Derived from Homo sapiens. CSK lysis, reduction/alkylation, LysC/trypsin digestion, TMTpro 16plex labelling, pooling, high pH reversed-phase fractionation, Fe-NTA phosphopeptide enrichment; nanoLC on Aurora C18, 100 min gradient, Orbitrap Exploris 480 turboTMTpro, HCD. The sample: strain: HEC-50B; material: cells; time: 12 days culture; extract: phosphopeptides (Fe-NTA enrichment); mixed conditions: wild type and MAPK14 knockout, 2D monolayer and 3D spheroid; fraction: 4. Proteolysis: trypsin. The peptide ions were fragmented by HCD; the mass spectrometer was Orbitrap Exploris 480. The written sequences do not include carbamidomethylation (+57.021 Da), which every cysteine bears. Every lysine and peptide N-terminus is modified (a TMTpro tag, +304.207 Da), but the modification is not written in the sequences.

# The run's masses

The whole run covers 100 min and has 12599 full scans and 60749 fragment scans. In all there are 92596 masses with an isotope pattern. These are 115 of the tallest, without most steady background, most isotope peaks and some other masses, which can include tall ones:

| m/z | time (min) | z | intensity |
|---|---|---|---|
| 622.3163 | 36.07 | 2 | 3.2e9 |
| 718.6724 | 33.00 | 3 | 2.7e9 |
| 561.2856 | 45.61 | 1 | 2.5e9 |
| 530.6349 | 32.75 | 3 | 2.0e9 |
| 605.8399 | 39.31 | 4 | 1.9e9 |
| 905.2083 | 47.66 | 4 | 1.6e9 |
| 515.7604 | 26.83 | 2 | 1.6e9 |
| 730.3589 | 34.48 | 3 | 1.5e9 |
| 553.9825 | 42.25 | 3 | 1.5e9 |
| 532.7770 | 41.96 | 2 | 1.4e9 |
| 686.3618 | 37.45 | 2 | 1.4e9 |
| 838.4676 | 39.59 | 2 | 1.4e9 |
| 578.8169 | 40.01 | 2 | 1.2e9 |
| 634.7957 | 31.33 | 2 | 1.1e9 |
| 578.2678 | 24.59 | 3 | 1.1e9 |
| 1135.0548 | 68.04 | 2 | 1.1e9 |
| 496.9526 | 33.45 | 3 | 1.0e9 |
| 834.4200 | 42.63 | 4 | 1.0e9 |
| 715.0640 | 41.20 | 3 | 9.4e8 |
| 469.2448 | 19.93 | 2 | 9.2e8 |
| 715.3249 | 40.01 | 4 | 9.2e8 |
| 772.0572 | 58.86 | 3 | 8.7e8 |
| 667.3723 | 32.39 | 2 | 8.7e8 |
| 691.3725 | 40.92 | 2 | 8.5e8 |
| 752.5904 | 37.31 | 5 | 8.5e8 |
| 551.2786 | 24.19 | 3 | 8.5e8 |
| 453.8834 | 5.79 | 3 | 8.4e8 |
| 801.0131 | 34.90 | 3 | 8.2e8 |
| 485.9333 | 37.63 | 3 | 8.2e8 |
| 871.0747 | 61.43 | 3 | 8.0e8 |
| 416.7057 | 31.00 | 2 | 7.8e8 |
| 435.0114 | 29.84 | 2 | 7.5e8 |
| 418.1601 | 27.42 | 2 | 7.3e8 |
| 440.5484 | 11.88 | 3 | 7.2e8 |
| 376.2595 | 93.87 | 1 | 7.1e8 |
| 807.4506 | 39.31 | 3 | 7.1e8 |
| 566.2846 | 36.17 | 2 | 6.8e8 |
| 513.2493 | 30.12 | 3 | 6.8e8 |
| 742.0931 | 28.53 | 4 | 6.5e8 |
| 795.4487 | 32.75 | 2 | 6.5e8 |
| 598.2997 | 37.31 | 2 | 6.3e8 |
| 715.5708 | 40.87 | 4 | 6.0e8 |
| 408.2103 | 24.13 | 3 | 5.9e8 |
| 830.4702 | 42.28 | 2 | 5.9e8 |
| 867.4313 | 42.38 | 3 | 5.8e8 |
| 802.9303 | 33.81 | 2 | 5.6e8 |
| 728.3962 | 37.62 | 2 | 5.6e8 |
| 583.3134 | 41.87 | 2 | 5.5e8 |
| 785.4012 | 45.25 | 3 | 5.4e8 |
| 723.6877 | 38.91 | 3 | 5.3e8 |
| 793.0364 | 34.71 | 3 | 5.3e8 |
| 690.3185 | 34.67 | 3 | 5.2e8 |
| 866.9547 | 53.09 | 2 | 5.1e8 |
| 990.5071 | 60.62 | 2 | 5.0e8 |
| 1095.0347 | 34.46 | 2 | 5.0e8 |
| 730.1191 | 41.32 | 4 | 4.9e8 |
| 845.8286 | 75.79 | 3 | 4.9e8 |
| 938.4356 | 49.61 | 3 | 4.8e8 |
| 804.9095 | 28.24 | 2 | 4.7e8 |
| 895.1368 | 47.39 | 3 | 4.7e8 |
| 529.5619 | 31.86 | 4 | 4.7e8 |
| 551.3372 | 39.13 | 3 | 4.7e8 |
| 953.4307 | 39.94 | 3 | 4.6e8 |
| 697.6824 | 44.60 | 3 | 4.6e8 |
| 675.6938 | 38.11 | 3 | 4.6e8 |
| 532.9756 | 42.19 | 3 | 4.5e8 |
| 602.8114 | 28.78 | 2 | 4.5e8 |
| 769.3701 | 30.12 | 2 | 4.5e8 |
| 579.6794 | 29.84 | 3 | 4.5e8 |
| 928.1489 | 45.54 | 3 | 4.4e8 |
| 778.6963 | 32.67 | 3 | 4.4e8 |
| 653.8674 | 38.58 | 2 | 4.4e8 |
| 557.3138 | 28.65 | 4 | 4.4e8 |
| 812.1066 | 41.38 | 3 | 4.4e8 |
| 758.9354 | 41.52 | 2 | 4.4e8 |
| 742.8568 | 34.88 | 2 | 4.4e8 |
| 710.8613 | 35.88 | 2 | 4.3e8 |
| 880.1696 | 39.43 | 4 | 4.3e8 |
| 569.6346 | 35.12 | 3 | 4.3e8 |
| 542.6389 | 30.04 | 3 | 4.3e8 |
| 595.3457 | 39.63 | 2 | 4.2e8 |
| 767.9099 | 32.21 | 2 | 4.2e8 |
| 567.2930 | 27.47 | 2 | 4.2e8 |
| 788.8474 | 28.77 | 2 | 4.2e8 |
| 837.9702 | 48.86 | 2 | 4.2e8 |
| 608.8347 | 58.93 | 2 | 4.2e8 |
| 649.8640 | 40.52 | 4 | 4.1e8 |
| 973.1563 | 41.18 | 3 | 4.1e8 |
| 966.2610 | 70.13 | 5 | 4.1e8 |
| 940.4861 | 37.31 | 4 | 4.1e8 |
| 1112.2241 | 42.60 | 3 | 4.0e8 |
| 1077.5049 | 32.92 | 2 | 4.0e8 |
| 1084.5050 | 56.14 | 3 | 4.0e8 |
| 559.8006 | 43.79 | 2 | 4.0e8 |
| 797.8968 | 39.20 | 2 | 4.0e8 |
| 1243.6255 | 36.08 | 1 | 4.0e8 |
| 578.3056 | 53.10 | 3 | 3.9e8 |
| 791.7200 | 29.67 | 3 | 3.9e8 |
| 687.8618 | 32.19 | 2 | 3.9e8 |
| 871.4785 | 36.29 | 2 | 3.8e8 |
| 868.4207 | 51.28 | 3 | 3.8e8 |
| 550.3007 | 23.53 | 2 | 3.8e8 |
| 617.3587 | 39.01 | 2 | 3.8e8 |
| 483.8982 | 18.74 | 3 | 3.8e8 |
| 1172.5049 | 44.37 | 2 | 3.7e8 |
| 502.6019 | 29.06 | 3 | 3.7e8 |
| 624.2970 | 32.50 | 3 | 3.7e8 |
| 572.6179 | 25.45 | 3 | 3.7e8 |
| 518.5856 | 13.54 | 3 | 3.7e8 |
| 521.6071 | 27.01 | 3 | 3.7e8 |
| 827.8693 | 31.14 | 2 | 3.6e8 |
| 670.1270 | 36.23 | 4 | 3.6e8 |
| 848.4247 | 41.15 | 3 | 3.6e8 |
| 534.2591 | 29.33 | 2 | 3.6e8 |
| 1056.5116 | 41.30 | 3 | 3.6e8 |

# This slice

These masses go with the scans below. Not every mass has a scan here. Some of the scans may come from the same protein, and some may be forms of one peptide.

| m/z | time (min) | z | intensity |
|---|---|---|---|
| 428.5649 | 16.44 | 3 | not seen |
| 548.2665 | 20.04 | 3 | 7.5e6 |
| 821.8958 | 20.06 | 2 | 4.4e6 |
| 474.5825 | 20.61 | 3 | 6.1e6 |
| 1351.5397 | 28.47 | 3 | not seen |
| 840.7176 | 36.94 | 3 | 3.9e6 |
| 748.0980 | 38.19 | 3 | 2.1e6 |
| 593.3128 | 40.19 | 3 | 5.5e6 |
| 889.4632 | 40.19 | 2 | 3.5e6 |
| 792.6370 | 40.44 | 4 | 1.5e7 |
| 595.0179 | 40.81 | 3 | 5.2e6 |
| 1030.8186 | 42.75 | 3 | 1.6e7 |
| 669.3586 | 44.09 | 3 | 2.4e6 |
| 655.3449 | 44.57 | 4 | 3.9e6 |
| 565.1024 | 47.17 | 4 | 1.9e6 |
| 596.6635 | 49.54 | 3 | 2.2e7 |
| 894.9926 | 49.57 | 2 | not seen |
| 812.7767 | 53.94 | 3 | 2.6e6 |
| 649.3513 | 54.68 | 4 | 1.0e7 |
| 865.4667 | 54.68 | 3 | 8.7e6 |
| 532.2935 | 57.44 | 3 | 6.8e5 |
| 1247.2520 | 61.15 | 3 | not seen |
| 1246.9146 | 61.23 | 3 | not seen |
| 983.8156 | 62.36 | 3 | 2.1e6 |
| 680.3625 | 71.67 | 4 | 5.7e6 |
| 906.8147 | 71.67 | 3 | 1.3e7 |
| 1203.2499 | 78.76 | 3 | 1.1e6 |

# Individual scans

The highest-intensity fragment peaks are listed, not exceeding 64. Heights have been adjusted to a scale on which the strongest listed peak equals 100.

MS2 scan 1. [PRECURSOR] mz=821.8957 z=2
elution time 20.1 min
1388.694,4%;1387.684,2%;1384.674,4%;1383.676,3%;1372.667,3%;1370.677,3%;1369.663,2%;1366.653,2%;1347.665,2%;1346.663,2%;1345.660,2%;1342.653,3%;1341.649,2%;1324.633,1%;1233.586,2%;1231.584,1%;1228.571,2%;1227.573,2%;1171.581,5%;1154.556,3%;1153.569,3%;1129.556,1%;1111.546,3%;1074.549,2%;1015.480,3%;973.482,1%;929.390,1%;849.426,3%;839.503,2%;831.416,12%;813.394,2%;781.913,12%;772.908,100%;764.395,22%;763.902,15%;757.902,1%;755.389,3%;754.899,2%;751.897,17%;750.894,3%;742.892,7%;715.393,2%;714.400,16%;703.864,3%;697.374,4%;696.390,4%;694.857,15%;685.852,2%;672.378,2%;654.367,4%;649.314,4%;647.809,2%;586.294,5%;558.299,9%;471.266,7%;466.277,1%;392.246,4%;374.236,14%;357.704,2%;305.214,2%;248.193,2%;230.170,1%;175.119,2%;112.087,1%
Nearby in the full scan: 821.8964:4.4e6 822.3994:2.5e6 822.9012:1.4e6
Assigned peaks: 175.12 y1 +R | 471.27 y5 | 714.40 y7 +SR | 357.70 y7++ | 973.48 y10 +SGD | 1171.58 y12 +PT | 586.29 y12++ | 929.39 b6 | 696.39 y7-H2O | 697.37 y7-NH3 | 1153.57 y12-H2O | 1154.56 y12-NH3 | 831.42 b6-H3PO4 | 685.85 b12-H3PO4++ | 772.91 precursor-H3PO4++ | 112.09 immonium R-NH3 | 305.21 whole tag
Putative peptide: S[+79.9663]PTSGDSRPAAGR
P(correct): 0.98
From: RNA exonuclease 1 homolog (REXO1, Q8N1G1)

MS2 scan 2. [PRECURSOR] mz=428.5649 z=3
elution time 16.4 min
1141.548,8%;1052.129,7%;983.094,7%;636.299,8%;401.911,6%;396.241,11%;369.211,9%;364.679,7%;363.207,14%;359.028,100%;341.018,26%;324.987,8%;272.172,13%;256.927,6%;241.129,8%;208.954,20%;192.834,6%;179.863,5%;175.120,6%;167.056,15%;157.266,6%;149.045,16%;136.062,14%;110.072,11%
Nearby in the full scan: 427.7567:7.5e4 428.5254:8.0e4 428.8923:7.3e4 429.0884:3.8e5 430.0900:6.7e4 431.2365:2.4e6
Assigned peaks: none made
Putative peptide: unknown

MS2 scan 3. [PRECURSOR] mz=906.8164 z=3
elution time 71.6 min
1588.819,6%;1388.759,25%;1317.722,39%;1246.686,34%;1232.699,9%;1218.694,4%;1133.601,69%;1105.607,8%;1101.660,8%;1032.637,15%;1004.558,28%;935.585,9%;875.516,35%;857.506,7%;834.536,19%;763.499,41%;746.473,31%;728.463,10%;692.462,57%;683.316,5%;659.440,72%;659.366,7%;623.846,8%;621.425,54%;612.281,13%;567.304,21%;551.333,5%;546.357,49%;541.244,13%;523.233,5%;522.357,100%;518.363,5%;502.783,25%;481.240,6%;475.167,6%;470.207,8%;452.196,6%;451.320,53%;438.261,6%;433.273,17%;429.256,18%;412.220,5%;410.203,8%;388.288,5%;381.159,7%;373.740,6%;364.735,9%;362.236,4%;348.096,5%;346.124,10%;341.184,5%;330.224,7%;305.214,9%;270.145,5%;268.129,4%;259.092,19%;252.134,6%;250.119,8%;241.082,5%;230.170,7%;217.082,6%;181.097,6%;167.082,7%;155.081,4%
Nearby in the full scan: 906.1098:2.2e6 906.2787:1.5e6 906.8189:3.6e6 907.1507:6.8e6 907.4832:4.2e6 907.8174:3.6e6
Assigned peaks: 451.32 y1 +K | 522.36 y2 +A | 621.43 y3 +V | 692.46 y4 +A | 763.50 y5 +A | 834.54 y6 +A | 935.59 y7 +T | 1032.64 y8 +P | 362.24 b1 +G | 433.27 b2 +A | 546.36 b3 +I | 659.44 b4 +L | 746.47 b5 +S | 875.52 b6 +E | 1004.56 b7 +E | 1133.60 b8 +E | 1246.69 b9 +L | 1317.72 b10 +A | 1388.76 b11 +A | 373.74 y5-NH3++ | 1101.66 y9-H3PO4 | 551.33 y9-H3PO4++ | 1232.70 y10-H3PO4 | 728.46 b5-H2O | 857.51 b6-H2O | 1588.82 b13-H3PO4 | 518.36 a3 | 1105.61 a8 | 1218.69 a9 | 217.08 int(SE) | 241.08 int(EE-H2O) | 252.13 int(PTA-H2O) | 259.09 int(EE) | 270.15 int(PTA) | 341.18 int(PTAA) | 346.12 int(SEE) | 412.22 int(PTAAA) | 475.17 int(SEEE) | 305.21 whole tag
Putative peptide: GAILSEEELAAMS[+79.9663]PTAAAVAK
P(correct): 0.99
From: Nucleoprotein TPR (TPR, P12270)

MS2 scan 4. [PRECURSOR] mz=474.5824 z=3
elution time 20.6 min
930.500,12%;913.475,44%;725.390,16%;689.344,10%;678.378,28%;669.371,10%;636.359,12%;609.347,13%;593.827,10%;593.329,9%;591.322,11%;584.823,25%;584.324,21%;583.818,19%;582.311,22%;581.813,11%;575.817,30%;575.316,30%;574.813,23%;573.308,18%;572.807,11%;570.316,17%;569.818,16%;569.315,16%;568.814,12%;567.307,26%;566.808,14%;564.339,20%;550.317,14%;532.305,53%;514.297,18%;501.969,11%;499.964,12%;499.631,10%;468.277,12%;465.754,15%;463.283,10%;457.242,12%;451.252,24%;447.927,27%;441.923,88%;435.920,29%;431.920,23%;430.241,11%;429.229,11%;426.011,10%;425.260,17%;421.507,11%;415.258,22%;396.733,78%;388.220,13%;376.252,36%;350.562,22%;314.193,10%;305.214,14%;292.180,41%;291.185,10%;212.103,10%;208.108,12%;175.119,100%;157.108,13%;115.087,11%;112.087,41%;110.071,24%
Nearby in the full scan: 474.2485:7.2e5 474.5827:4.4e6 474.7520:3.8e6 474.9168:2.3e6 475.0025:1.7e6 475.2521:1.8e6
Assigned peaks: 175.12 y1 +R | 468.28 y3 +HR | 291.19 y4++ +L | 396.73 y6++ +PN | 376.25 b1 +A | 463.28 b2 +S | 157.11 y1-H2O | 314.19 y2-NH3 | 451.25 y3-NH3 | 564.34 y4-NH3 | 678.38 y5-NH3 | 388.22 y6-NH3++ | 532.31 b3-H3PO4 | 441.92 precursor-H3PO4+++ | 110.07 immonium H | 112.09 immonium R-NH3 | 305.21 whole tag
Putative peptide: ASS[+79.9663]PNLHRR
P(correct): 0.99
From: Serine/threonine-protein kinase Nek3 (NEK3, P51956)

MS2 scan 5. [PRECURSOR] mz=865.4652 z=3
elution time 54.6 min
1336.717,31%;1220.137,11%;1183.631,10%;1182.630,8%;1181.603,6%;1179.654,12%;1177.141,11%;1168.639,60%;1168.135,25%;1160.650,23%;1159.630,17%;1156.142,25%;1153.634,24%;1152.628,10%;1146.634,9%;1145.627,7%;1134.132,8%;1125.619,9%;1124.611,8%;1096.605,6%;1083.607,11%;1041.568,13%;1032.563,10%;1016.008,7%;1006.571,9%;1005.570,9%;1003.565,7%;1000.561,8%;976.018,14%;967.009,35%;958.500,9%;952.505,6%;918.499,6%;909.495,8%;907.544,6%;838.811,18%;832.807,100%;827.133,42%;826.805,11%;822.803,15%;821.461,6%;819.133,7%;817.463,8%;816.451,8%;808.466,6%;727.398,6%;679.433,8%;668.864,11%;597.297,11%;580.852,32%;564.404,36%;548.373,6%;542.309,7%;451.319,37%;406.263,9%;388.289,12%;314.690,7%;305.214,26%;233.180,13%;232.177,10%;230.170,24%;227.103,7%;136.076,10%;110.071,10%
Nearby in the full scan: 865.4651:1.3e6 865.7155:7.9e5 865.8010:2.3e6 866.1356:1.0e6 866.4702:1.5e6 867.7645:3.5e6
Assigned peaks: 451.32 y1 +K | 564.40 y2 +L | 679.43 y3 +D | 808.47 y4 +E | 907.54 y5 +V | 580.85 y7++ +PR | 406.26 b1 +T | 727.40 b4 +SFS | 1083.61 b7 +LSR | 542.31 b7++ | 958.50 b14++ | 1016.01 b15++ +D | 909.50 b6-H2O | 1336.72 b10-H3PO4 | 668.86 b10-H3PO4++ | 967.01 b15-H3PO4++ | 832.81 precursor-H3PO4+++ | 597.30 int(PRVED) | 305.21 whole tag
Putative peptide: TSFSLSRPSS[+79.9663]PRVEDLK
P(correct): 0.95
Next best: TSFSLSRPS[+79.9663]SPRVEDLK, 0.05
These differ only in where the modification sits.
From: RNA exonuclease 1 homolog (REXO1, Q8N1G1)

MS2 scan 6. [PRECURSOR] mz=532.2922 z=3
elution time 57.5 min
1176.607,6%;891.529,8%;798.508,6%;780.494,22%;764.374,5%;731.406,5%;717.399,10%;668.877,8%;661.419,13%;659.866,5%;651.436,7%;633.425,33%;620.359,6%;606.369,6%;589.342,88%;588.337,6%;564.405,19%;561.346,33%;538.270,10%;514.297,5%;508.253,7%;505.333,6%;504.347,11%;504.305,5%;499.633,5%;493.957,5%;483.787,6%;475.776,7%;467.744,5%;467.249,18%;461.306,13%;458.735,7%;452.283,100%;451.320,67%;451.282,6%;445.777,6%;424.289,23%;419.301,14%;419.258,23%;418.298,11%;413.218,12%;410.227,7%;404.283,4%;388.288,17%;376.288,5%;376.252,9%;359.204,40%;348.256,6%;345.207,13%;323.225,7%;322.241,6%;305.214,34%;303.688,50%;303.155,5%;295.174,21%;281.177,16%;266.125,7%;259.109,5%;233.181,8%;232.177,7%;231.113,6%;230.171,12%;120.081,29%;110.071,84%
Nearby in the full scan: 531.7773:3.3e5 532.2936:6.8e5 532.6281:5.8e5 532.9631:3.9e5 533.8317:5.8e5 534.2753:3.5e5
Assigned peaks: 451.32 y1 +K | 564.41 y2 +L | 731.41 y3 +S[+79.9663] | 452.28 b1 +F | 589.34 b2 +H | 295.17 b2++ | 717.40 b3 +Q | 359.20 b3++ | 633.43 y3-H3PO4 | 780.49 y4-H3PO4 | 467.25 b5-H3PO4++ | 424.29 a1 | 561.35 a2 | 499.63 precursor-H3PO4+++ | 266.13 int(HQ) | 110.07 immonium H | 120.08 immonium F | 305.21 whole tag
Putative peptide: FHQFS[+79.9663]LK
P(correct): 0.99
From: Rap guanine nucleotide exchange factor 5 (RAPGEF5, Q92565)

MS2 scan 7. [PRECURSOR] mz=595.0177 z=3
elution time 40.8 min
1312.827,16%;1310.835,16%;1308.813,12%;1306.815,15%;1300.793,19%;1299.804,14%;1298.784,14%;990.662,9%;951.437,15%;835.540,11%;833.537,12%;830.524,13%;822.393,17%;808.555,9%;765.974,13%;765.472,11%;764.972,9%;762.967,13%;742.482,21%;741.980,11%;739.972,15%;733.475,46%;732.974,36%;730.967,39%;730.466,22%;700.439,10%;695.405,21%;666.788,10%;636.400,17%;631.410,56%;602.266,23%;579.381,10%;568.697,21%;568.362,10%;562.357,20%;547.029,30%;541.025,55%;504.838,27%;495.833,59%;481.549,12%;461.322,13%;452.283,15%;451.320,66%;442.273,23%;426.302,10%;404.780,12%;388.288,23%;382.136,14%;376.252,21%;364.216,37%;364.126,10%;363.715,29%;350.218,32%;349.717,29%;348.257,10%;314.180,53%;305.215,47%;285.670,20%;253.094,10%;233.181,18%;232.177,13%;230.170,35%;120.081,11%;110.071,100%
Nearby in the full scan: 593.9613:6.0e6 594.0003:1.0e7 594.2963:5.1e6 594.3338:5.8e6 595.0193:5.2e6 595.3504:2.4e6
Assigned peaks: 451.32 y1 +K | 695.41 y3 +PM[+15.9949] | 376.25 b1 +A | 808.56 b2 +K | 404.78 b2++ | 461.32 b3++ +L | 631.41 y3-CH4SO | 990.66 b4-H3PO4 | 495.83 b4-H3PO4++ | 348.26 a1 | 562.36 precursor-H3PO4+++ | 305.22 whole tag
Putative peptide: AKLS[+79.9663]PM[+15.9949]K
P(correct): 0.98
From: Nuclear pore complex protein Nup214 (NUP214, P35658)

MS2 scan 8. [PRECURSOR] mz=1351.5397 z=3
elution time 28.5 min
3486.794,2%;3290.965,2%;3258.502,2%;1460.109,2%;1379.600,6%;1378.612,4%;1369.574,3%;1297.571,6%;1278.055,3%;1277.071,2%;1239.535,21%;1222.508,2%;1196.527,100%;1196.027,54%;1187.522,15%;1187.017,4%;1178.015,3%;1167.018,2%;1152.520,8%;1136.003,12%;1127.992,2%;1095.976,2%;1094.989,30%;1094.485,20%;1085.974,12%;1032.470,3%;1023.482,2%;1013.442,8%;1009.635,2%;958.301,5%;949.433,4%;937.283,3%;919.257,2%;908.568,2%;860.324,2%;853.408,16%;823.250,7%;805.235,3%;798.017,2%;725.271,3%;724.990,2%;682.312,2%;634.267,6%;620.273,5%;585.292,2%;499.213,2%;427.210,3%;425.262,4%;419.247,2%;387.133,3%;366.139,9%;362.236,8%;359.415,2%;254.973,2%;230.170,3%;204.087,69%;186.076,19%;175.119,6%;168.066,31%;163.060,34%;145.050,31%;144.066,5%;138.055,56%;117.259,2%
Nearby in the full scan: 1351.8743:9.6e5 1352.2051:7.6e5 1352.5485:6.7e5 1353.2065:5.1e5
Assigned peaks: 175.12 y1 +R | 425.26 y3 +HL | 585.29 y4 +C | 853.41 y7 +PGN | 427.21 y7++ | 1013.44 y8 +C | 1239.54 y10 +PE | 620.27 y10++ | 362.24 b1 +G | 949.43 b6 | 682.31 y5-NH3 | 1222.51 y10-NH3 | 138.06 ox HexNAc fragment | 144.07 ox HexNAc fragment | 168.07 ox HexNAc-2H2O | 186.08 ox HexNAc-H2O | 204.09 ox HexNAc | 366.14 ox HexHexNAc | 1094.49 Y0++ | 1196.03 Y1++ | 1297.57 Y2++ | 387.13 int(PEC) | 1094.99 Y0++ isotope | 1196.53 Y1++ isotope
Putative peptide: GPN[+1864.6342]CSEPECPGNCHLR
P(correct): 0.90
From: Tenascin (TNC, P24821)

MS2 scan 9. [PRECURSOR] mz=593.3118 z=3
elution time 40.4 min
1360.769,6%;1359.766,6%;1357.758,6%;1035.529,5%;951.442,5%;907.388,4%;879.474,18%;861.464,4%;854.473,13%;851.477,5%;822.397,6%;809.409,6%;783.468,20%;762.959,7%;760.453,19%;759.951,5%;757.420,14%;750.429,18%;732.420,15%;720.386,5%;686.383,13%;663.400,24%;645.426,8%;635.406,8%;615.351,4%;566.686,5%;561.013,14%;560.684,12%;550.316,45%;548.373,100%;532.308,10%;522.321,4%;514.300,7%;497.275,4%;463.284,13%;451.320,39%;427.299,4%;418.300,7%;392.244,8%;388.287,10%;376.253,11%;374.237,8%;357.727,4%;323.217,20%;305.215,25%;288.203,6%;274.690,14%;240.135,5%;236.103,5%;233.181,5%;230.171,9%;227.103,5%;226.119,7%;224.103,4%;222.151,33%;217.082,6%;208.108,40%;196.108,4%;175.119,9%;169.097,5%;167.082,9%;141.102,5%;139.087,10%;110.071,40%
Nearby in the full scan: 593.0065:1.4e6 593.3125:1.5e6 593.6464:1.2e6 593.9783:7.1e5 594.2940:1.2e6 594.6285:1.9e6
Assigned peaks: 451.32 y1 +K | 548.37 y2 +P | 274.69 y2++ | 645.43 y3 +P | 323.22 y3++ | 376.25 b1 +A | 463.28 b2 +S | 550.32 b3 +S | 663.40 b4 +L | 750.43 b5 +S | 879.47 b6 +E | 357.73 y4-H3PO4++ | 532.31 b3-H2O | 732.42 b5-H2O | 861.46 b6-H2O | 1035.53 b8-H3PO4 | 522.32 a3 | 635.41 a4 | 851.48 a6 | 217.08 int(SE) | 305.22 whole tag
Putative peptide: ASSLSESS[+79.9663]PPK
P(correct): 0.95
From: LIM domain and actin-binding protein 1 (LIMA1, Q9UHB6)

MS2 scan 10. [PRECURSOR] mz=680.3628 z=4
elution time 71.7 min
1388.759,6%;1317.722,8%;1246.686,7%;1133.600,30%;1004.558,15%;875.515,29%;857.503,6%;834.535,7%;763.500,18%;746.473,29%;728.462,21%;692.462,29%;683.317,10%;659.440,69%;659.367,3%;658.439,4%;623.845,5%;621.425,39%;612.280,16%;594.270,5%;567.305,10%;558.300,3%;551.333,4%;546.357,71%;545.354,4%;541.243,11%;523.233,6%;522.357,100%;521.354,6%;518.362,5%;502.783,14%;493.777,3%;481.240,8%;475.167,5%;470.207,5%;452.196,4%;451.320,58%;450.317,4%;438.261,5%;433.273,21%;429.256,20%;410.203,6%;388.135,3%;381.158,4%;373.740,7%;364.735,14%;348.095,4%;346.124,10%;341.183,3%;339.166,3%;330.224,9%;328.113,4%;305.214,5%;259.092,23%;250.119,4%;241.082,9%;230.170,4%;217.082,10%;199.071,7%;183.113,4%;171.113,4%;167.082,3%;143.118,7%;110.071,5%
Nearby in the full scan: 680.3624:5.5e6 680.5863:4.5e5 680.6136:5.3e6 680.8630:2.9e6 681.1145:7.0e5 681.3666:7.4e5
The same neutral mass as scan 3, at another charge and at about the same time. Recurring here: that scan's b10, b11, y1, y2, y3, y4, y5 and y6.
Assigned peaks: 451.32 y1 +K | 522.36 y2 +A | 621.43 y3 +V | 692.46 y4 +A | 763.50 y5 +A | 834.54 y6 +A | 433.27 b2 +GA | 546.36 b3 +I | 659.44 b4 +L | 746.47 b5 +S | 875.52 b6 +E | 1004.56 b7 +E | 1133.60 b8 +E | 1246.69 b9 +L | 1317.72 b10 +A | 1388.76 b11 +A | 373.74 y5-NH3++ | 551.33 y9-H3PO4++ | 728.46 b5-H2O | 857.50 b6-H2O | 518.36 a3 | 143.12 int(AV-CO) | 171.11 int(AV) | 199.07 int(SE-H2O) | 217.08 int(SE) | 241.08 int(EE-H2O) | 259.09 int(EE) | 328.11 int(SEE-H2O) | 341.18 int(PTAA) | 346.12 int(SEE) | 388.14 int(EEE) | 475.17 int(SEEE) | 305.21 whole tag
Putative peptide: GAILSEEELAAMS[+79.9663]PTAAAVAK
P(correct): 0.90
Next best: GAILSEEELAAMSPT[+79.9663]AAAVAK, 0.05
These differ only in where the modification sits.
From: Nucleoprotein TPR (TPR, P12270)

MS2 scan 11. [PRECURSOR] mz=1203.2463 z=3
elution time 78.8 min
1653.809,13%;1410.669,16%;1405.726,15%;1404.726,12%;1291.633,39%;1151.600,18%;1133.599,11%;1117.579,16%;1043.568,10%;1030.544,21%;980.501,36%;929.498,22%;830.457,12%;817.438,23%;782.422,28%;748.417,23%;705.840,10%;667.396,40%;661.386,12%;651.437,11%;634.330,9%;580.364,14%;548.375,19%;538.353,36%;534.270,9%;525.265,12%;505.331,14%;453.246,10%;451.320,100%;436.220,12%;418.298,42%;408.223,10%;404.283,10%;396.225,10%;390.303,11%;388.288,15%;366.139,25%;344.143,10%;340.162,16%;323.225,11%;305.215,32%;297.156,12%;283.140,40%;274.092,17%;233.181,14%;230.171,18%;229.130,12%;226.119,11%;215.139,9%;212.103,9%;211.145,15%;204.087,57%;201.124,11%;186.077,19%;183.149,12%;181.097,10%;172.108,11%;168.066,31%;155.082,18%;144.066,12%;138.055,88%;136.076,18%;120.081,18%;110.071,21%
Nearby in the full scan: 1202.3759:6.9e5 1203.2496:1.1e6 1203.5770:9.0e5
Assigned peaks: 451.32 y1 +K | 580.36 y2 +E | 667.40 y3 +S | 782.42 y4 +D | 929.50 y5 +F | 1030.54 y6 +T | 1117.58 y7 +S | 1291.63 y9 +SS | 1404.73 y10 +L | 418.30 b1 +I | 505.33 b2 +S | 748.42 b4 +EN | 817.44 b5-H3PO4 | 980.50 b6-H3PO4 | 1410.67 b10-H3PO4 | 390.30 a1 | 212.10 int(GPG) | 283.14 int(PGQ) | 340.16 int(GPGQ) | 344.14 int(LDD) | 396.23 int(PGQL) | 120.08 immonium F | 136.08 immonium Y | 305.22 whole tag | 1405.73 y10 isotope
Putative peptide: ISENS[+79.9663]YSLDDLEIGPGQLSSSTFDSEK at M+1
P(correct): 0.90
Next best: ISENSYS[+79.9663]LDDLEIGPGQLSSSTFDSEK at M+1, 0.05
These differ only in where the modification sits.
From: LIM domain and actin-binding protein 1 (LIMA1, Q9UHB6)

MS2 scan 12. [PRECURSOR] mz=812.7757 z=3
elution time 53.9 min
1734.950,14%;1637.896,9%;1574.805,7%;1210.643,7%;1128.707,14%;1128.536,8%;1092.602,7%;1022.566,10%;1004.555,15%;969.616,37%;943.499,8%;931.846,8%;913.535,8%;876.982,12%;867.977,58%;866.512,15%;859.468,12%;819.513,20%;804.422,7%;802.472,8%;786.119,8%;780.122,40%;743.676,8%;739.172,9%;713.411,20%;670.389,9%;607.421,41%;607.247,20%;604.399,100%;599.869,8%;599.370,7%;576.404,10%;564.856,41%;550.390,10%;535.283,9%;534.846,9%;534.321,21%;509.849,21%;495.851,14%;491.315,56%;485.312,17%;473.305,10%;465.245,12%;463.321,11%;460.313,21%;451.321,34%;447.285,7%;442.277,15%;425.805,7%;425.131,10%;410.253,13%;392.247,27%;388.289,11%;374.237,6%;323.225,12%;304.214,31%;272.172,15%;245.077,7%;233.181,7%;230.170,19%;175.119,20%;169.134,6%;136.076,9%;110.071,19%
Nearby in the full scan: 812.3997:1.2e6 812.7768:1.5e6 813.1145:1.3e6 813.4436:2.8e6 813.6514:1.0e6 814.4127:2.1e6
Assigned peaks: 175.12 y1 +R | 607.42 y2 +K | 304.21 y2++ | 410.25 y4++ +PD | 1128.71 y7 +PVL | 564.86 y7++ | 392.25 b1 +S | 491.32 b2 +V | 604.40 b3 +L | 913.54 b6 +PPD | 802.47 y4-NH3 | 599.37 y8-H3PO4++ | 713.41 y11-H3PO4++ | 1637.90 y13-H3PO4 | 1734.95 y14-H3PO4 | 867.98 y14-H3PO4++ | 473.31 b2-H2O | 1210.64 b10-H3PO4 | 463.32 a2 | 576.40 a3 | 780.12 precursor-H3PO4+++ | 599.87 y8-H3PO4++ isotope
Putative peptide: SVLPPDGNGS[+79.9663]PVLPDKR
P(correct): 0.99
From: ADP-ribosylation factor-like protein 6-interacting protein 6 (ARL6IP6, Q8N6S5)

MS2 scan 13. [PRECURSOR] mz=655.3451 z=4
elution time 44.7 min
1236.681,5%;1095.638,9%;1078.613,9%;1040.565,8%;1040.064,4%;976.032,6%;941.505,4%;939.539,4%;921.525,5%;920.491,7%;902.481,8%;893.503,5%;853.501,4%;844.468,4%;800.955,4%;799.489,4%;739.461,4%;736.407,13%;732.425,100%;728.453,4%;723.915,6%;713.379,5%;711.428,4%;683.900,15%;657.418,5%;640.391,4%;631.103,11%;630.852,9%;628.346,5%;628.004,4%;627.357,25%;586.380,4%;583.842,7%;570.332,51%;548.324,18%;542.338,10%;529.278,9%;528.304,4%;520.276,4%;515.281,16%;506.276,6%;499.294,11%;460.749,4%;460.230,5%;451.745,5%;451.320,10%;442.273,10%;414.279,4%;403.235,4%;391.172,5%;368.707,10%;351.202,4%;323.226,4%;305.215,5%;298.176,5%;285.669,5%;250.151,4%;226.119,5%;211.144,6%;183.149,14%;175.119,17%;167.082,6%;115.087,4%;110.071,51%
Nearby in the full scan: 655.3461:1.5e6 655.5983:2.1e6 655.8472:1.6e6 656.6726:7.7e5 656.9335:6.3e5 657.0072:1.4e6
Assigned peaks: 175.12 y1 +R | 586.38 y5 | 657.42 y6 +A | 728.45 y7 +A | 799.49 y8 +A | 1095.64 y11 +PQA | 548.32 y11++ | 583.84 y12++ +A | 627.36 y13++ +S | 683.90 y14++ +I | 732.43 y15++ +P | 800.96 y16++ +H | 844.47 y17++ +S | 442.27 b1 +H | 499.29 b2 +G | 250.15 b2++ | 570.33 b3 +A | 285.67 b3++ | 640.39 y6-NH3 | 711.43 y7-NH3 | 853.50 y9-NH3 | 1078.61 y11-NH3 | 1236.68 y13-NH3 | 723.92 y15-NH3++ | 976.03 y20-H3PO4++ | 1040.06 y22-H3PO4++ | 736.41 b5-H3PO4 | 368.71 b5-H3PO4++ | 920.49 b7-H3PO4 | 460.75 b7-H3PO4++ | 529.28 b8-H3PO4++ | 713.38 b12-H3PO4++ | 414.28 a1 | 542.34 a3 | 630.85 precursor-H3PO4++++ | 183.15 int(PI-CO) | 211.14 int(PI) | 226.12 int(PQ) | 298.18 int(PIS) | 110.07 immonium H | 305.22 whole tag | 631.10 precursor-H3PO4++++ isotope | 1040.57 y22-H3PO4++ isotope
Putative peptide: HGAPS[+79.9663]PSHPISAPQAAAAAALRR
P(correct): 0.98
From: Nuclear pore complex protein Nup214 (NUP214, P35658)

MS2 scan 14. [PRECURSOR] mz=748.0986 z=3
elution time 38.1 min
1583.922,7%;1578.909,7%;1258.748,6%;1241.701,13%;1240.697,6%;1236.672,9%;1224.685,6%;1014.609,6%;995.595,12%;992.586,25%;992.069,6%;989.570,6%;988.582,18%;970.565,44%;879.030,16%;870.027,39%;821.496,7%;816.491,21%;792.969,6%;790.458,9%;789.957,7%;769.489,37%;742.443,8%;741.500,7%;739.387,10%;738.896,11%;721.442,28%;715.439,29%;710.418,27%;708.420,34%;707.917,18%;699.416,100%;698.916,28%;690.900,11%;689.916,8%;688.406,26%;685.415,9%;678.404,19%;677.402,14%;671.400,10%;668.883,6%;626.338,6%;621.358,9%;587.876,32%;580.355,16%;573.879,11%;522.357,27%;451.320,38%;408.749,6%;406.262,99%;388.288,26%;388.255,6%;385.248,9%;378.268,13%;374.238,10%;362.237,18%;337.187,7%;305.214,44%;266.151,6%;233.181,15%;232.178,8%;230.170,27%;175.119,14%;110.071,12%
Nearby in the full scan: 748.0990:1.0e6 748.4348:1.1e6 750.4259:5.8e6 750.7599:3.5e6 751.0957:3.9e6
Assigned peaks: 451.32 y1 +K | 522.36 y2 +A | 374.24 y4++ +PQ | 406.26 b1 +T | 671.40 b4 +PPA | 742.44 b5 +A | 587.88 b6++ +K | 816.49 y5-H3PO4 | 408.75 y5-H3PO4++ | 970.57 y7-H3PO4 | 821.50 y11-H3PO4++ | 870.03 y12-H3PO4++ | 378.27 a1 | 715.44 precursor-H3PO4+++ | 266.15 int(PPA) | 337.19 int(PPAA) | 769.49 int(PPAAK) | 305.21 whole tag
Putative peptide: TPPAAKPGS[+79.9663]PQAK
P(correct): 0.99
From: Nuclear pore complex protein Nup214 (NUP214, P35658)

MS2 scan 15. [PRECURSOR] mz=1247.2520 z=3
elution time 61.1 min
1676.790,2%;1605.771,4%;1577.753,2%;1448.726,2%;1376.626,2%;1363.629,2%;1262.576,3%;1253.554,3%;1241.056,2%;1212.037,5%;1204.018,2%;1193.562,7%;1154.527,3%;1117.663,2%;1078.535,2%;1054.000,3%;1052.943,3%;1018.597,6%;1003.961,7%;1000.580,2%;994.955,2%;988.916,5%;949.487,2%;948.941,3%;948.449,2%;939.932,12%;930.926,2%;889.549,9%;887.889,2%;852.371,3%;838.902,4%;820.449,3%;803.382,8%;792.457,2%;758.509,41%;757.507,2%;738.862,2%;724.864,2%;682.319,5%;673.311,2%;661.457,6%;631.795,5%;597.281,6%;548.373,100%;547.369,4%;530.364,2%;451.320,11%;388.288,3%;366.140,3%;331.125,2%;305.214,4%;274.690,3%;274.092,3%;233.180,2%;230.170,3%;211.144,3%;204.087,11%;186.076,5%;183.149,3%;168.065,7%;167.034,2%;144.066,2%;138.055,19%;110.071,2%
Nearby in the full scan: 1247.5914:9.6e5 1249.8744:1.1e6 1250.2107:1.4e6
Assigned peaks: 451.32 y1 +K | 548.37 y2 +P | 274.69 y2++ | 661.46 y3 +L | 758.51 y4 +P | 889.55 y5 +M | 1018.60 y6 +E | 1117.66 y7 +V | 820.45 b4 | 949.49 b5 +E | 1078.54 b6 +E | 1193.56 b7 +D | 597.28 b7++ | 852.37 b11++ | 887.89 b12++ +A | 988.92 b14++ +SD | 1052.94 b15++ +Q | 530.36 y2-H2O | 1000.58 y6-H2O | 1262.58 b8-H3PO4 | 631.80 b8-H3PO4++ | 1363.63 b9-H3PO4 | 682.32 b9-H3PO4++ | 738.86 b10-H3PO4++ | 803.38 b11-H3PO4++ | 1676.79 b12-H3PO4 | 838.90 b12-H3PO4++ | 939.93 b14-H3PO4++ | 1003.96 b15-H3PO4++ | 1154.53 b18-H3PO4++ | 1212.04 b19-H3PO4++ | 1376.63 b22-H3PO4++ | 792.46 a4 | 183.15 int(PL-CO) | 211.14 int(PL) | 331.13 int(SDQ) | 305.21 whole tag
Putative peptide: TREEEEDS[+79.9663]TIEASDQVSDDTVEMPLPK at M+1
P(correct): 0.98
From: Nucleoprotein TPR (TPR, P12270)

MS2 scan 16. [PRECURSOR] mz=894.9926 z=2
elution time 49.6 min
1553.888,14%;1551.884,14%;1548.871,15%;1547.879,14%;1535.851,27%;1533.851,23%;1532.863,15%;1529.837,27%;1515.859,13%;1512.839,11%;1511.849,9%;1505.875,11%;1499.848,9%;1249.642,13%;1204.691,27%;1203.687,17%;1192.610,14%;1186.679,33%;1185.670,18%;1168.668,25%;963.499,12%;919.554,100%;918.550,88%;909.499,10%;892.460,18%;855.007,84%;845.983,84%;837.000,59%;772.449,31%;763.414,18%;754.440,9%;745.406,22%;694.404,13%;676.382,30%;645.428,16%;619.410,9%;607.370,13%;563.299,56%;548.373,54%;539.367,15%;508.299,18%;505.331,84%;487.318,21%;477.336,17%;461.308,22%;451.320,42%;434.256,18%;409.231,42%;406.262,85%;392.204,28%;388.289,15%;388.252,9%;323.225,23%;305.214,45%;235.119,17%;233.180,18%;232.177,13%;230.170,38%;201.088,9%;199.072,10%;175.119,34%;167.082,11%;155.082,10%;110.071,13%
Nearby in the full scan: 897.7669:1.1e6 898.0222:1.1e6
Assigned peaks: 175.12 y1 +R | 409.23 y3 +PH | 508.30 y4 +V | 607.37 y5 +V | 918.55 y8 +PTL | 406.26 b1 +T | 505.33 b2 +V | 392.20 y3-NH3 | 1185.67 y11-H3PO4 | 487.32 b2-H2O | 772.45 b5-H3PO4 | 477.34 a2 | 110.07 immonium H | 305.21 whole tag | 919.55 y8 isotope | 1186.68 y11-H3PO4 isotope
Putative peptide: TVPST[+79.9663]PTLVVPHR at M+1
P(correct): 0.65
Next best: TVPS[+79.9663]TPTLVVPHR at M+1, 0.30
These differ only in where the modification sits.
From: Nucleoprotein TPR (TPR, P12270)

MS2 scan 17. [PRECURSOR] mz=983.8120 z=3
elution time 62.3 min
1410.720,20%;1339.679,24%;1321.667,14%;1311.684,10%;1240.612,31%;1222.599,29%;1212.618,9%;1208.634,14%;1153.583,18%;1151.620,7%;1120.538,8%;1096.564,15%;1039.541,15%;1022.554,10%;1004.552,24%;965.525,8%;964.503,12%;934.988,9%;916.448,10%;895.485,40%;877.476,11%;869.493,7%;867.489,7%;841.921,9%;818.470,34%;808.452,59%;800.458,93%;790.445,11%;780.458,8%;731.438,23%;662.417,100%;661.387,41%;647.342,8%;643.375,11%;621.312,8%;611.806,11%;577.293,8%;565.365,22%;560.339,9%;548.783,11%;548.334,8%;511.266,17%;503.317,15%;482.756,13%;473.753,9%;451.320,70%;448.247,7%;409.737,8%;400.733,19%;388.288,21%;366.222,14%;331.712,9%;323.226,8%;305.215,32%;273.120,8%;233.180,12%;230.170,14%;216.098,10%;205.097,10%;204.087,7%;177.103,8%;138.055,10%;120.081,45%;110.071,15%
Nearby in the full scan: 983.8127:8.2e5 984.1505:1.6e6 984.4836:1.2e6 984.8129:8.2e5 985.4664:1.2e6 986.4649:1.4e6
Assigned peaks: 451.32 y1 +K | 565.37 y2 +N | 662.42 y3 +P | 331.71 y3++ | 916.45 y5 +SS[+79.9663] | 1120.54 y7 +GF | 503.32 b2 +PT | 560.34 b3 +G | 661.39 b4 +T | 808.45 b5 +F | 895.49 b6 +S | 1039.54 b8 +SG | 1096.56 b9 +G | 1153.58 b10 +G | 1240.61 b11 +S | 1339.68 b12 +V | 1410.72 b13 +A | 548.33 y2-NH3 | 731.44 y4-H3PO4 | 366.22 y4-H3PO4++ | 818.47 y5-H3PO4 | 409.74 y5-H3PO4++ | 1022.55 y7-H3PO4 | 643.38 b4-H2O | 790.45 b5-H2O | 877.48 b6-H2O | 964.50 b7-H2O | 1222.60 b11-H2O | 1321.67 b12-H2O | 780.46 a5 | 867.49 a6 | 1212.62 a11 | 1311.68 a12 | 177.10 int(GF-CO) | 205.10 int(GF) | 216.10 int(SQ) | 273.12 int(SQG) | 120.08 immonium F | 305.22 whole tag
Putative peptide: PTGTFSSGGGSVASQGFGFSS[+79.9663]PNK
P(correct): 0.98
From: Nuclear pore complex protein Nup214 (NUP214, P35658)

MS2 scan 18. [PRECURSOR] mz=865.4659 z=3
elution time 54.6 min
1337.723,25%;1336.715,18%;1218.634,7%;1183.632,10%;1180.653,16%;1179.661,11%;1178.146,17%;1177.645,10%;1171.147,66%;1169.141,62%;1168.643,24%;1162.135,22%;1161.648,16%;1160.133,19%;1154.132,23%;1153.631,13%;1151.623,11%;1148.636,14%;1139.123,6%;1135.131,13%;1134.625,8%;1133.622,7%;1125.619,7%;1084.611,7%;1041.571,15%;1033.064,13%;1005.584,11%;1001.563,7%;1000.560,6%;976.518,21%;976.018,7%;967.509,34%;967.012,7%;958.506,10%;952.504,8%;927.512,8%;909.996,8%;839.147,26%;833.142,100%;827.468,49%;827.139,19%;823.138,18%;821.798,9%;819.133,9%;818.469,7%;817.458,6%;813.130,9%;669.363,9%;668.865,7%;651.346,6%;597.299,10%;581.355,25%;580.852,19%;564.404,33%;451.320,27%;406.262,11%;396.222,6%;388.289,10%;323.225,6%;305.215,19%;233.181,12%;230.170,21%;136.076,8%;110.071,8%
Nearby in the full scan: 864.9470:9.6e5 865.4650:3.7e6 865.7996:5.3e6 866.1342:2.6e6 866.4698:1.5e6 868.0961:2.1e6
The same precursor as scan 5 and at about the same time. Shared peaks include scan 5's b1, y1, y2 and y7++.
Assigned peaks: 451.32 y1 +K | 564.40 y2 +L | 580.85 y7++ | 406.26 b1 +T | 927.51 b6 | 1336.72 b10-H3PO4 | 668.87 b10-H3PO4++ | 967.01 b15-H3PO4++ | 305.22 whole tag | 581.36 y7++ isotope | 669.36 b10-H3PO4++ isotope | 1337.72 b10-H3PO4 isotope
Putative peptide: TSFSLSRPSS[+79.9663]PRVEDLK
P(correct): 0.80
Next best: something else, 0.20
From: RNA exonuclease 1 homolog (REXO1, Q8N1G1), if the peptide is right

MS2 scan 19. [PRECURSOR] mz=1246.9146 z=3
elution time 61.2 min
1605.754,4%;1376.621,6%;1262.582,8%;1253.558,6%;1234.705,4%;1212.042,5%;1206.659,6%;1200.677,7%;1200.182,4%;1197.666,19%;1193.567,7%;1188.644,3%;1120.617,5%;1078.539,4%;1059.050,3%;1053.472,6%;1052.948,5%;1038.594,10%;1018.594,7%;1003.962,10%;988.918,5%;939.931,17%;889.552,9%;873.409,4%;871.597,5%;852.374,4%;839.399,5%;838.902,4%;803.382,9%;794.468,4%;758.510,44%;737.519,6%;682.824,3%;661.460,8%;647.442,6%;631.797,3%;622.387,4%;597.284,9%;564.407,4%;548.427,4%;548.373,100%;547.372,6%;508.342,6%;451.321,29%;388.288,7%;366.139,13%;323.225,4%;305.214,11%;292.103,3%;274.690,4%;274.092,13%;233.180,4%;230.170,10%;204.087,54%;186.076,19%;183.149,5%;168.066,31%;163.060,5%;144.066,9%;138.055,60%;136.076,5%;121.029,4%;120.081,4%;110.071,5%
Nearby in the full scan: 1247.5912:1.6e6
Assigned peaks: 451.32 y1 +K | 548.37 y2 +P | 274.69 y2++ | 661.46 y3 +L | 758.51 y4 +P | 889.55 y5 +M | 1018.59 y6 +E | 1078.54 b6 | 1193.57 b7 +D | 597.28 b7++ | 852.37 b11++ | 988.92 b14++ +ASD | 1052.95 b15++ +Q | 1262.58 b8-H3PO4 | 631.80 b8-H3PO4++ | 1605.75 b11-H3PO4 | 803.38 b11-H3PO4++ | 838.90 b12-H3PO4++ | 939.93 b14-H3PO4++ | 1003.96 b15-H3PO4++ | 1212.04 b19-H3PO4++ | 1376.62 b22-H3PO4++ | 305.21 whole tag | 839.40 b12-H3PO4++ isotope
Putative peptide: TREEEEDS[+79.9663]TIEASDQVSDDTVEMPLPK
P(correct): 0.98
From: Nucleoprotein TPR (TPR, P12270)

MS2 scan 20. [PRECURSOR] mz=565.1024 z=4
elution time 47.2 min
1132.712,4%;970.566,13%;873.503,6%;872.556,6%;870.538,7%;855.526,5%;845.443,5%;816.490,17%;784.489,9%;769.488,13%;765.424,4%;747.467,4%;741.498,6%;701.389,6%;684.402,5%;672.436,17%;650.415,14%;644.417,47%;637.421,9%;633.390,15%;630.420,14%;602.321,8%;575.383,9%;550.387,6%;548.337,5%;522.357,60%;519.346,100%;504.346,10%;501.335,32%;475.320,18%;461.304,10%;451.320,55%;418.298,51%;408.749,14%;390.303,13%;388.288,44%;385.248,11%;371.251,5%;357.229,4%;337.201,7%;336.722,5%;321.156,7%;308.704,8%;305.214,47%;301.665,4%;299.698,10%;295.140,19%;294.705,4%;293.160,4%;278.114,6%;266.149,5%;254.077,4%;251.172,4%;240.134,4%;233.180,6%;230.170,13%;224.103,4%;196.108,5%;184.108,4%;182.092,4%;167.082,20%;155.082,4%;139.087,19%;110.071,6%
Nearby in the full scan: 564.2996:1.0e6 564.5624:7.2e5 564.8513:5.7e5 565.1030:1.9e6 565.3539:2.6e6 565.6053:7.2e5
Assigned peaks: 451.32 y1 +K | 522.36 y2 +A | 650.42 y3 +Q | 747.47 y4 +P | 816.49 y5 +S[-18.0106] | 408.75 y5++ | 873.50 y6 +G | 970.57 y7 +P | 418.30 b1 +I | 519.35 b2 +T | 784.49 b5 +PPA | 855.53 b6 +A | 644.42 b7++ +K | 504.35 y2-H2O | 633.39 y3-NH3 | 501.34 b2-H2O | 390.30 a1 | 139.09 int(S[-18.0106]P-CO) | 155.08 int(PG) | 167.08 int(S[-18.0106]P) | 224.10 int(PGS[-18.0106]) | 240.13 int(PAA) | 266.15 int(PPA) | 295.14 int(S[-18.0106]PQ) | 321.16 int(PGS[-18.0106]P) | 575.38 int(AAK) | 672.44 int(PAAK) | 769.49 int(PPAAK) | 305.21 whole tag
Putative peptide: ITPPAAKPGS[-18.0106]PQAK
P(correct): 0.90
From: Nuclear pore complex protein Nup214 (NUP214, P35658)

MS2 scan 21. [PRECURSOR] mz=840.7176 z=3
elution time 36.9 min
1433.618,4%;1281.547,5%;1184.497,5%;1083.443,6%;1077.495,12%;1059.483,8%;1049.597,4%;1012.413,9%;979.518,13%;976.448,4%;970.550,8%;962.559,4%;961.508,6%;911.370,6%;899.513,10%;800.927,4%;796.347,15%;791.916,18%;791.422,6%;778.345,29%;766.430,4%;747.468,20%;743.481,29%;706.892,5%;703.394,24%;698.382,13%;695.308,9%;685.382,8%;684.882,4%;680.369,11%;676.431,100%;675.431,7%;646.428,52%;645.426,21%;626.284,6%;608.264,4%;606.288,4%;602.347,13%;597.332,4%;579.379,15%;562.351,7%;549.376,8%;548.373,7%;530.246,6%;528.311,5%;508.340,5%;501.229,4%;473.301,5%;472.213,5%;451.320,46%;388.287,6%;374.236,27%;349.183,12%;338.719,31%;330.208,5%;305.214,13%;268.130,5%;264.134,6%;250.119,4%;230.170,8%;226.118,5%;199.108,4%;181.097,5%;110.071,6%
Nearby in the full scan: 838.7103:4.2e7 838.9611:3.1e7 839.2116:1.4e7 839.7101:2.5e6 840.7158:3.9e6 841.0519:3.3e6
Assigned peaks: 451.32 y1 +K | 579.38 y2 +Q | 676.43 y3 +P | 338.72 y3++ | 747.47 y4 +A | 374.24 y4++ | 962.56 y6 +SQ | 1049.60 y7 +S | 976.45 y15++ | 472.21 b1 +S[+79.9663] | 626.28 b3 +PG | 562.35 y2-NH3 | 330.21 y3-NH3++ | 528.31 b3-H3PO4 | 695.31 b4-H3PO4 | 501.23 int(PTSSQ) | 305.21 whole tag
Putative peptide: S[+79.9663]PGS[+79.9663]TPTT[+79.9663]PTSSQAPQK
P(correct): 0.45
Next best: S[+79.9663]PGST[+79.9663]PTT[+79.9663]PTSSQAPQK, 0.35; something else, 0.20
These differ only in where the modification sits.
From: Nuclear pore complex protein Nup214 (NUP214, P35658), if the peptide is right

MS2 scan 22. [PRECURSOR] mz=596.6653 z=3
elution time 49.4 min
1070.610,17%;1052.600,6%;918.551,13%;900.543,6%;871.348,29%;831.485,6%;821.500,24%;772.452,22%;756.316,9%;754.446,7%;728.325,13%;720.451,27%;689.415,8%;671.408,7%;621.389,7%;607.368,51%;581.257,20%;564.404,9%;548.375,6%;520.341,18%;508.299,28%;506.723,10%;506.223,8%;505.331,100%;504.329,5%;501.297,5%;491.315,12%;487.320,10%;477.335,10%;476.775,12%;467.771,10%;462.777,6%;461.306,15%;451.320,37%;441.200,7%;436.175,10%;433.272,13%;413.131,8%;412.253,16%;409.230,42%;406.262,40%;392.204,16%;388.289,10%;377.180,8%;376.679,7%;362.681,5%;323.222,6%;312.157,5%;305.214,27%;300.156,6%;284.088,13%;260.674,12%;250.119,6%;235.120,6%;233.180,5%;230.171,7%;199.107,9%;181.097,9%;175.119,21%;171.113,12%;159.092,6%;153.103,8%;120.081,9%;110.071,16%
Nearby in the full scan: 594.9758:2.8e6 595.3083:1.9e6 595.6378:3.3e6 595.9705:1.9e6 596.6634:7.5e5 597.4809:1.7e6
Assigned peaks: 175.12 y1 +R | 409.23 y3 +PH | 508.30 y4 +V | 607.37 y5 +V | 720.45 y6 +L | 821.50 y7 +T | 918.55 y8 +P | 406.26 b1 +T | 505.33 b2 +V | 689.42 b4 +PS | 392.20 y3-NH3 | 900.54 y8-H2O | 501.30 y9-H3PO4++ | 487.32 b2-H2O | 671.41 b4-H2O | 772.45 b5-H3PO4 | 477.34 a2 | 171.11 int(PT-CO) | 181.10 int(PT-H2O) | 199.11 int(PT) | 235.12 int(PH) | 110.07 immonium H | 305.21 whole tag
Putative peptide: TVPST[+79.9663]PTLVVPHR
P(correct): 0.98
From: Nucleoprotein TPR (TPR, P12270)

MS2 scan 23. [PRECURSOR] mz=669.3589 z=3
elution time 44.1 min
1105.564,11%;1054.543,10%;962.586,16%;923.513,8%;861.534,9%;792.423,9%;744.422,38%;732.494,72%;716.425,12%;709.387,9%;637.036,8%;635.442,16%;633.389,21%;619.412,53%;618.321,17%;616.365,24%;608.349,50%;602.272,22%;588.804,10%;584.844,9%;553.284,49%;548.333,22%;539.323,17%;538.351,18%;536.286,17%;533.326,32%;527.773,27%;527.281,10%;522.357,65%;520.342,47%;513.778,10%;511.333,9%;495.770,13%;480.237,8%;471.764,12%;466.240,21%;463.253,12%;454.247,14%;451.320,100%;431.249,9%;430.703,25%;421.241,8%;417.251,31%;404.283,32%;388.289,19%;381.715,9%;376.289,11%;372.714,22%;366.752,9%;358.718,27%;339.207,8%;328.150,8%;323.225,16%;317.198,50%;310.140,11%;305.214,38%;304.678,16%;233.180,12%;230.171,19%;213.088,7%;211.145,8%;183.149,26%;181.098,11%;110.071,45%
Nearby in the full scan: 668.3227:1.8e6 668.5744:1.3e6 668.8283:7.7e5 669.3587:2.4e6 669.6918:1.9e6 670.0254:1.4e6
Assigned peaks: 451.32 y1 +K | 522.36 y2 +A | 635.44 y3 +I | 732.49 y4 +P | 366.75 y4++ | 539.32 b2 +PH | 430.70 b5++ +S[+79.9663]PG | 480.24 b6++ +V | 602.27 b8++ +ED | 608.35 b3-H3PO4 | 304.68 b3-H3PO4++ | 381.72 b5-H3PO4++ | 431.25 b6-H3PO4++ | 495.77 b7-H3PO4++ | 1105.56 b8-H3PO4 | 553.28 b8-H3PO4++ | 588.80 b9-H3PO4++ | 511.33 a2 | 110.07 immonium H | 305.21 whole tag
Putative peptide: PHS[+79.9663]PGVEDAPIAK
P(correct): 0.99
From: LIM domain and actin-binding protein 1 (LIMA1, Q9UHB6)

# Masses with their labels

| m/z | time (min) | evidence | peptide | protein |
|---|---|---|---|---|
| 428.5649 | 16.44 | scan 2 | unknown | - |
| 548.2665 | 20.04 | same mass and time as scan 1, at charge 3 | S[+79.9663]PTSGDSRPAAGR | REXO1 |
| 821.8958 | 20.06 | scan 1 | S[+79.9663]PTSGDSRPAAGR | REXO1 |
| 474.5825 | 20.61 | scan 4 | ASS[+79.9663]PNLHRR | NEK3 |
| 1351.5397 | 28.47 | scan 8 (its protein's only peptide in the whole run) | GPN[+1864.6342]CSEPECPGNCHLR | TNC (rests on one peptide) |
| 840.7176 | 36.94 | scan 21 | S[+79.9663]PGS[+79.9663]TPTT[+79.9663]PTSSQAPQK (only a guess) | NUP214, if the peptide is right |
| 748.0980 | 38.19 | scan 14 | TPPAAKPGS[+79.9663]PQAK | NUP214 |
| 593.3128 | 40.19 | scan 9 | ASSLSESS[+79.9663]PPK | LIMA1 |
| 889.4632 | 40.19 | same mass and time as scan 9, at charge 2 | ASSLSESS[+79.9663]PPK | LIMA1 |
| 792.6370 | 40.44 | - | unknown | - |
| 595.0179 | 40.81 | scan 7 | AKLS[+79.9663]PM[+15.9949]K | NUP214 |
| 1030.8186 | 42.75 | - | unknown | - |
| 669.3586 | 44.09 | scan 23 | PHS[+79.9663]PGVEDAPIAK | LIMA1 |
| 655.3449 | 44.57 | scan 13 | HGAPS[+79.9663]PSHPISAPQAAAAAALRR | NUP214 |
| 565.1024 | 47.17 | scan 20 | ITPPAAKPGS[-18.0106]PQAK | NUP214 |
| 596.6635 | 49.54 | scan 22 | TVPST[+79.9663]PTLVVPHR | TPR |
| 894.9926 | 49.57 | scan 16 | TVPST[+79.9663]PTLVVPHR at M+1 (site uncertain) | TPR |
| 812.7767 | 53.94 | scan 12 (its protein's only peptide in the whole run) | SVLPPDGNGS[+79.9663]PVLPDKR | ARL6IP6 (rests on one peptide) |
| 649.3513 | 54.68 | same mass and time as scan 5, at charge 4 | TSFSLSRPSS[+79.9663]PRVEDLK (site uncertain) | REXO1 |
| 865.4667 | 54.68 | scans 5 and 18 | TSFSLSRPSS[+79.9663]PRVEDLK (site uncertain) | REXO1 |
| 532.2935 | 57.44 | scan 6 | FHQFS[+79.9663]LK | RAPGEF5 |
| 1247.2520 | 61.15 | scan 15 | TREEEEDS[+79.9663]TIEASDQVSDDTVEMPLPK at M+1 | TPR |
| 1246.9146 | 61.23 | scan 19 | TREEEEDS[+79.9663]TIEASDQVSDDTVEMPLPK | TPR |
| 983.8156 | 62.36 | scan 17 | PTGTFSSGGGSVASQGFGFSS[+79.9663]PNK | NUP214 |
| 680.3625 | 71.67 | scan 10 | GAILSEEELAAMS[+79.9663]PTAAAVAK (site uncertain) | TPR |
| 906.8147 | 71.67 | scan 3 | GAILSEEELAAMS[+79.9663]PTAAAVAK | TPR |
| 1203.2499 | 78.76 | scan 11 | ISENS[+79.9663]YSLDDLEIGPGQLSSSTFDSEK at M+1 (site uncertain) | LIMA1 |

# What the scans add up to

- Scans 1 and 5: 2 peptides of RNA exonuclease 1 homolog (REXO1, Q8N1G1). These scans cover residues 459-471 and 905-921 of its 1221 residues. Scan 18 may belong here too.
- Scans 3, 10, 15, 16, 19 and 22: 3 peptides of Nucleoprotein TPR (TPR, P12270). These scans cover residues 367-387, 1831-1857 and 2133-2145 of its 2363 residues.
- Scans 7, 13, 14, 17 and 20: 5 peptides of Nuclear pore complex protein Nup214 (NUP214, P35658). These scans cover residues 669-682, 937-943, 1077-1099 and 1943-1966 of its 2090 residues. Scan 21 may belong here too.
- Scans 9, 11 and 23: 3 peptides of LIM domain and actin-binding protein 1 (LIMA1, Q9UHB6). These scans cover residues 224-250, 367-377 and 488-500 of its 759 residues.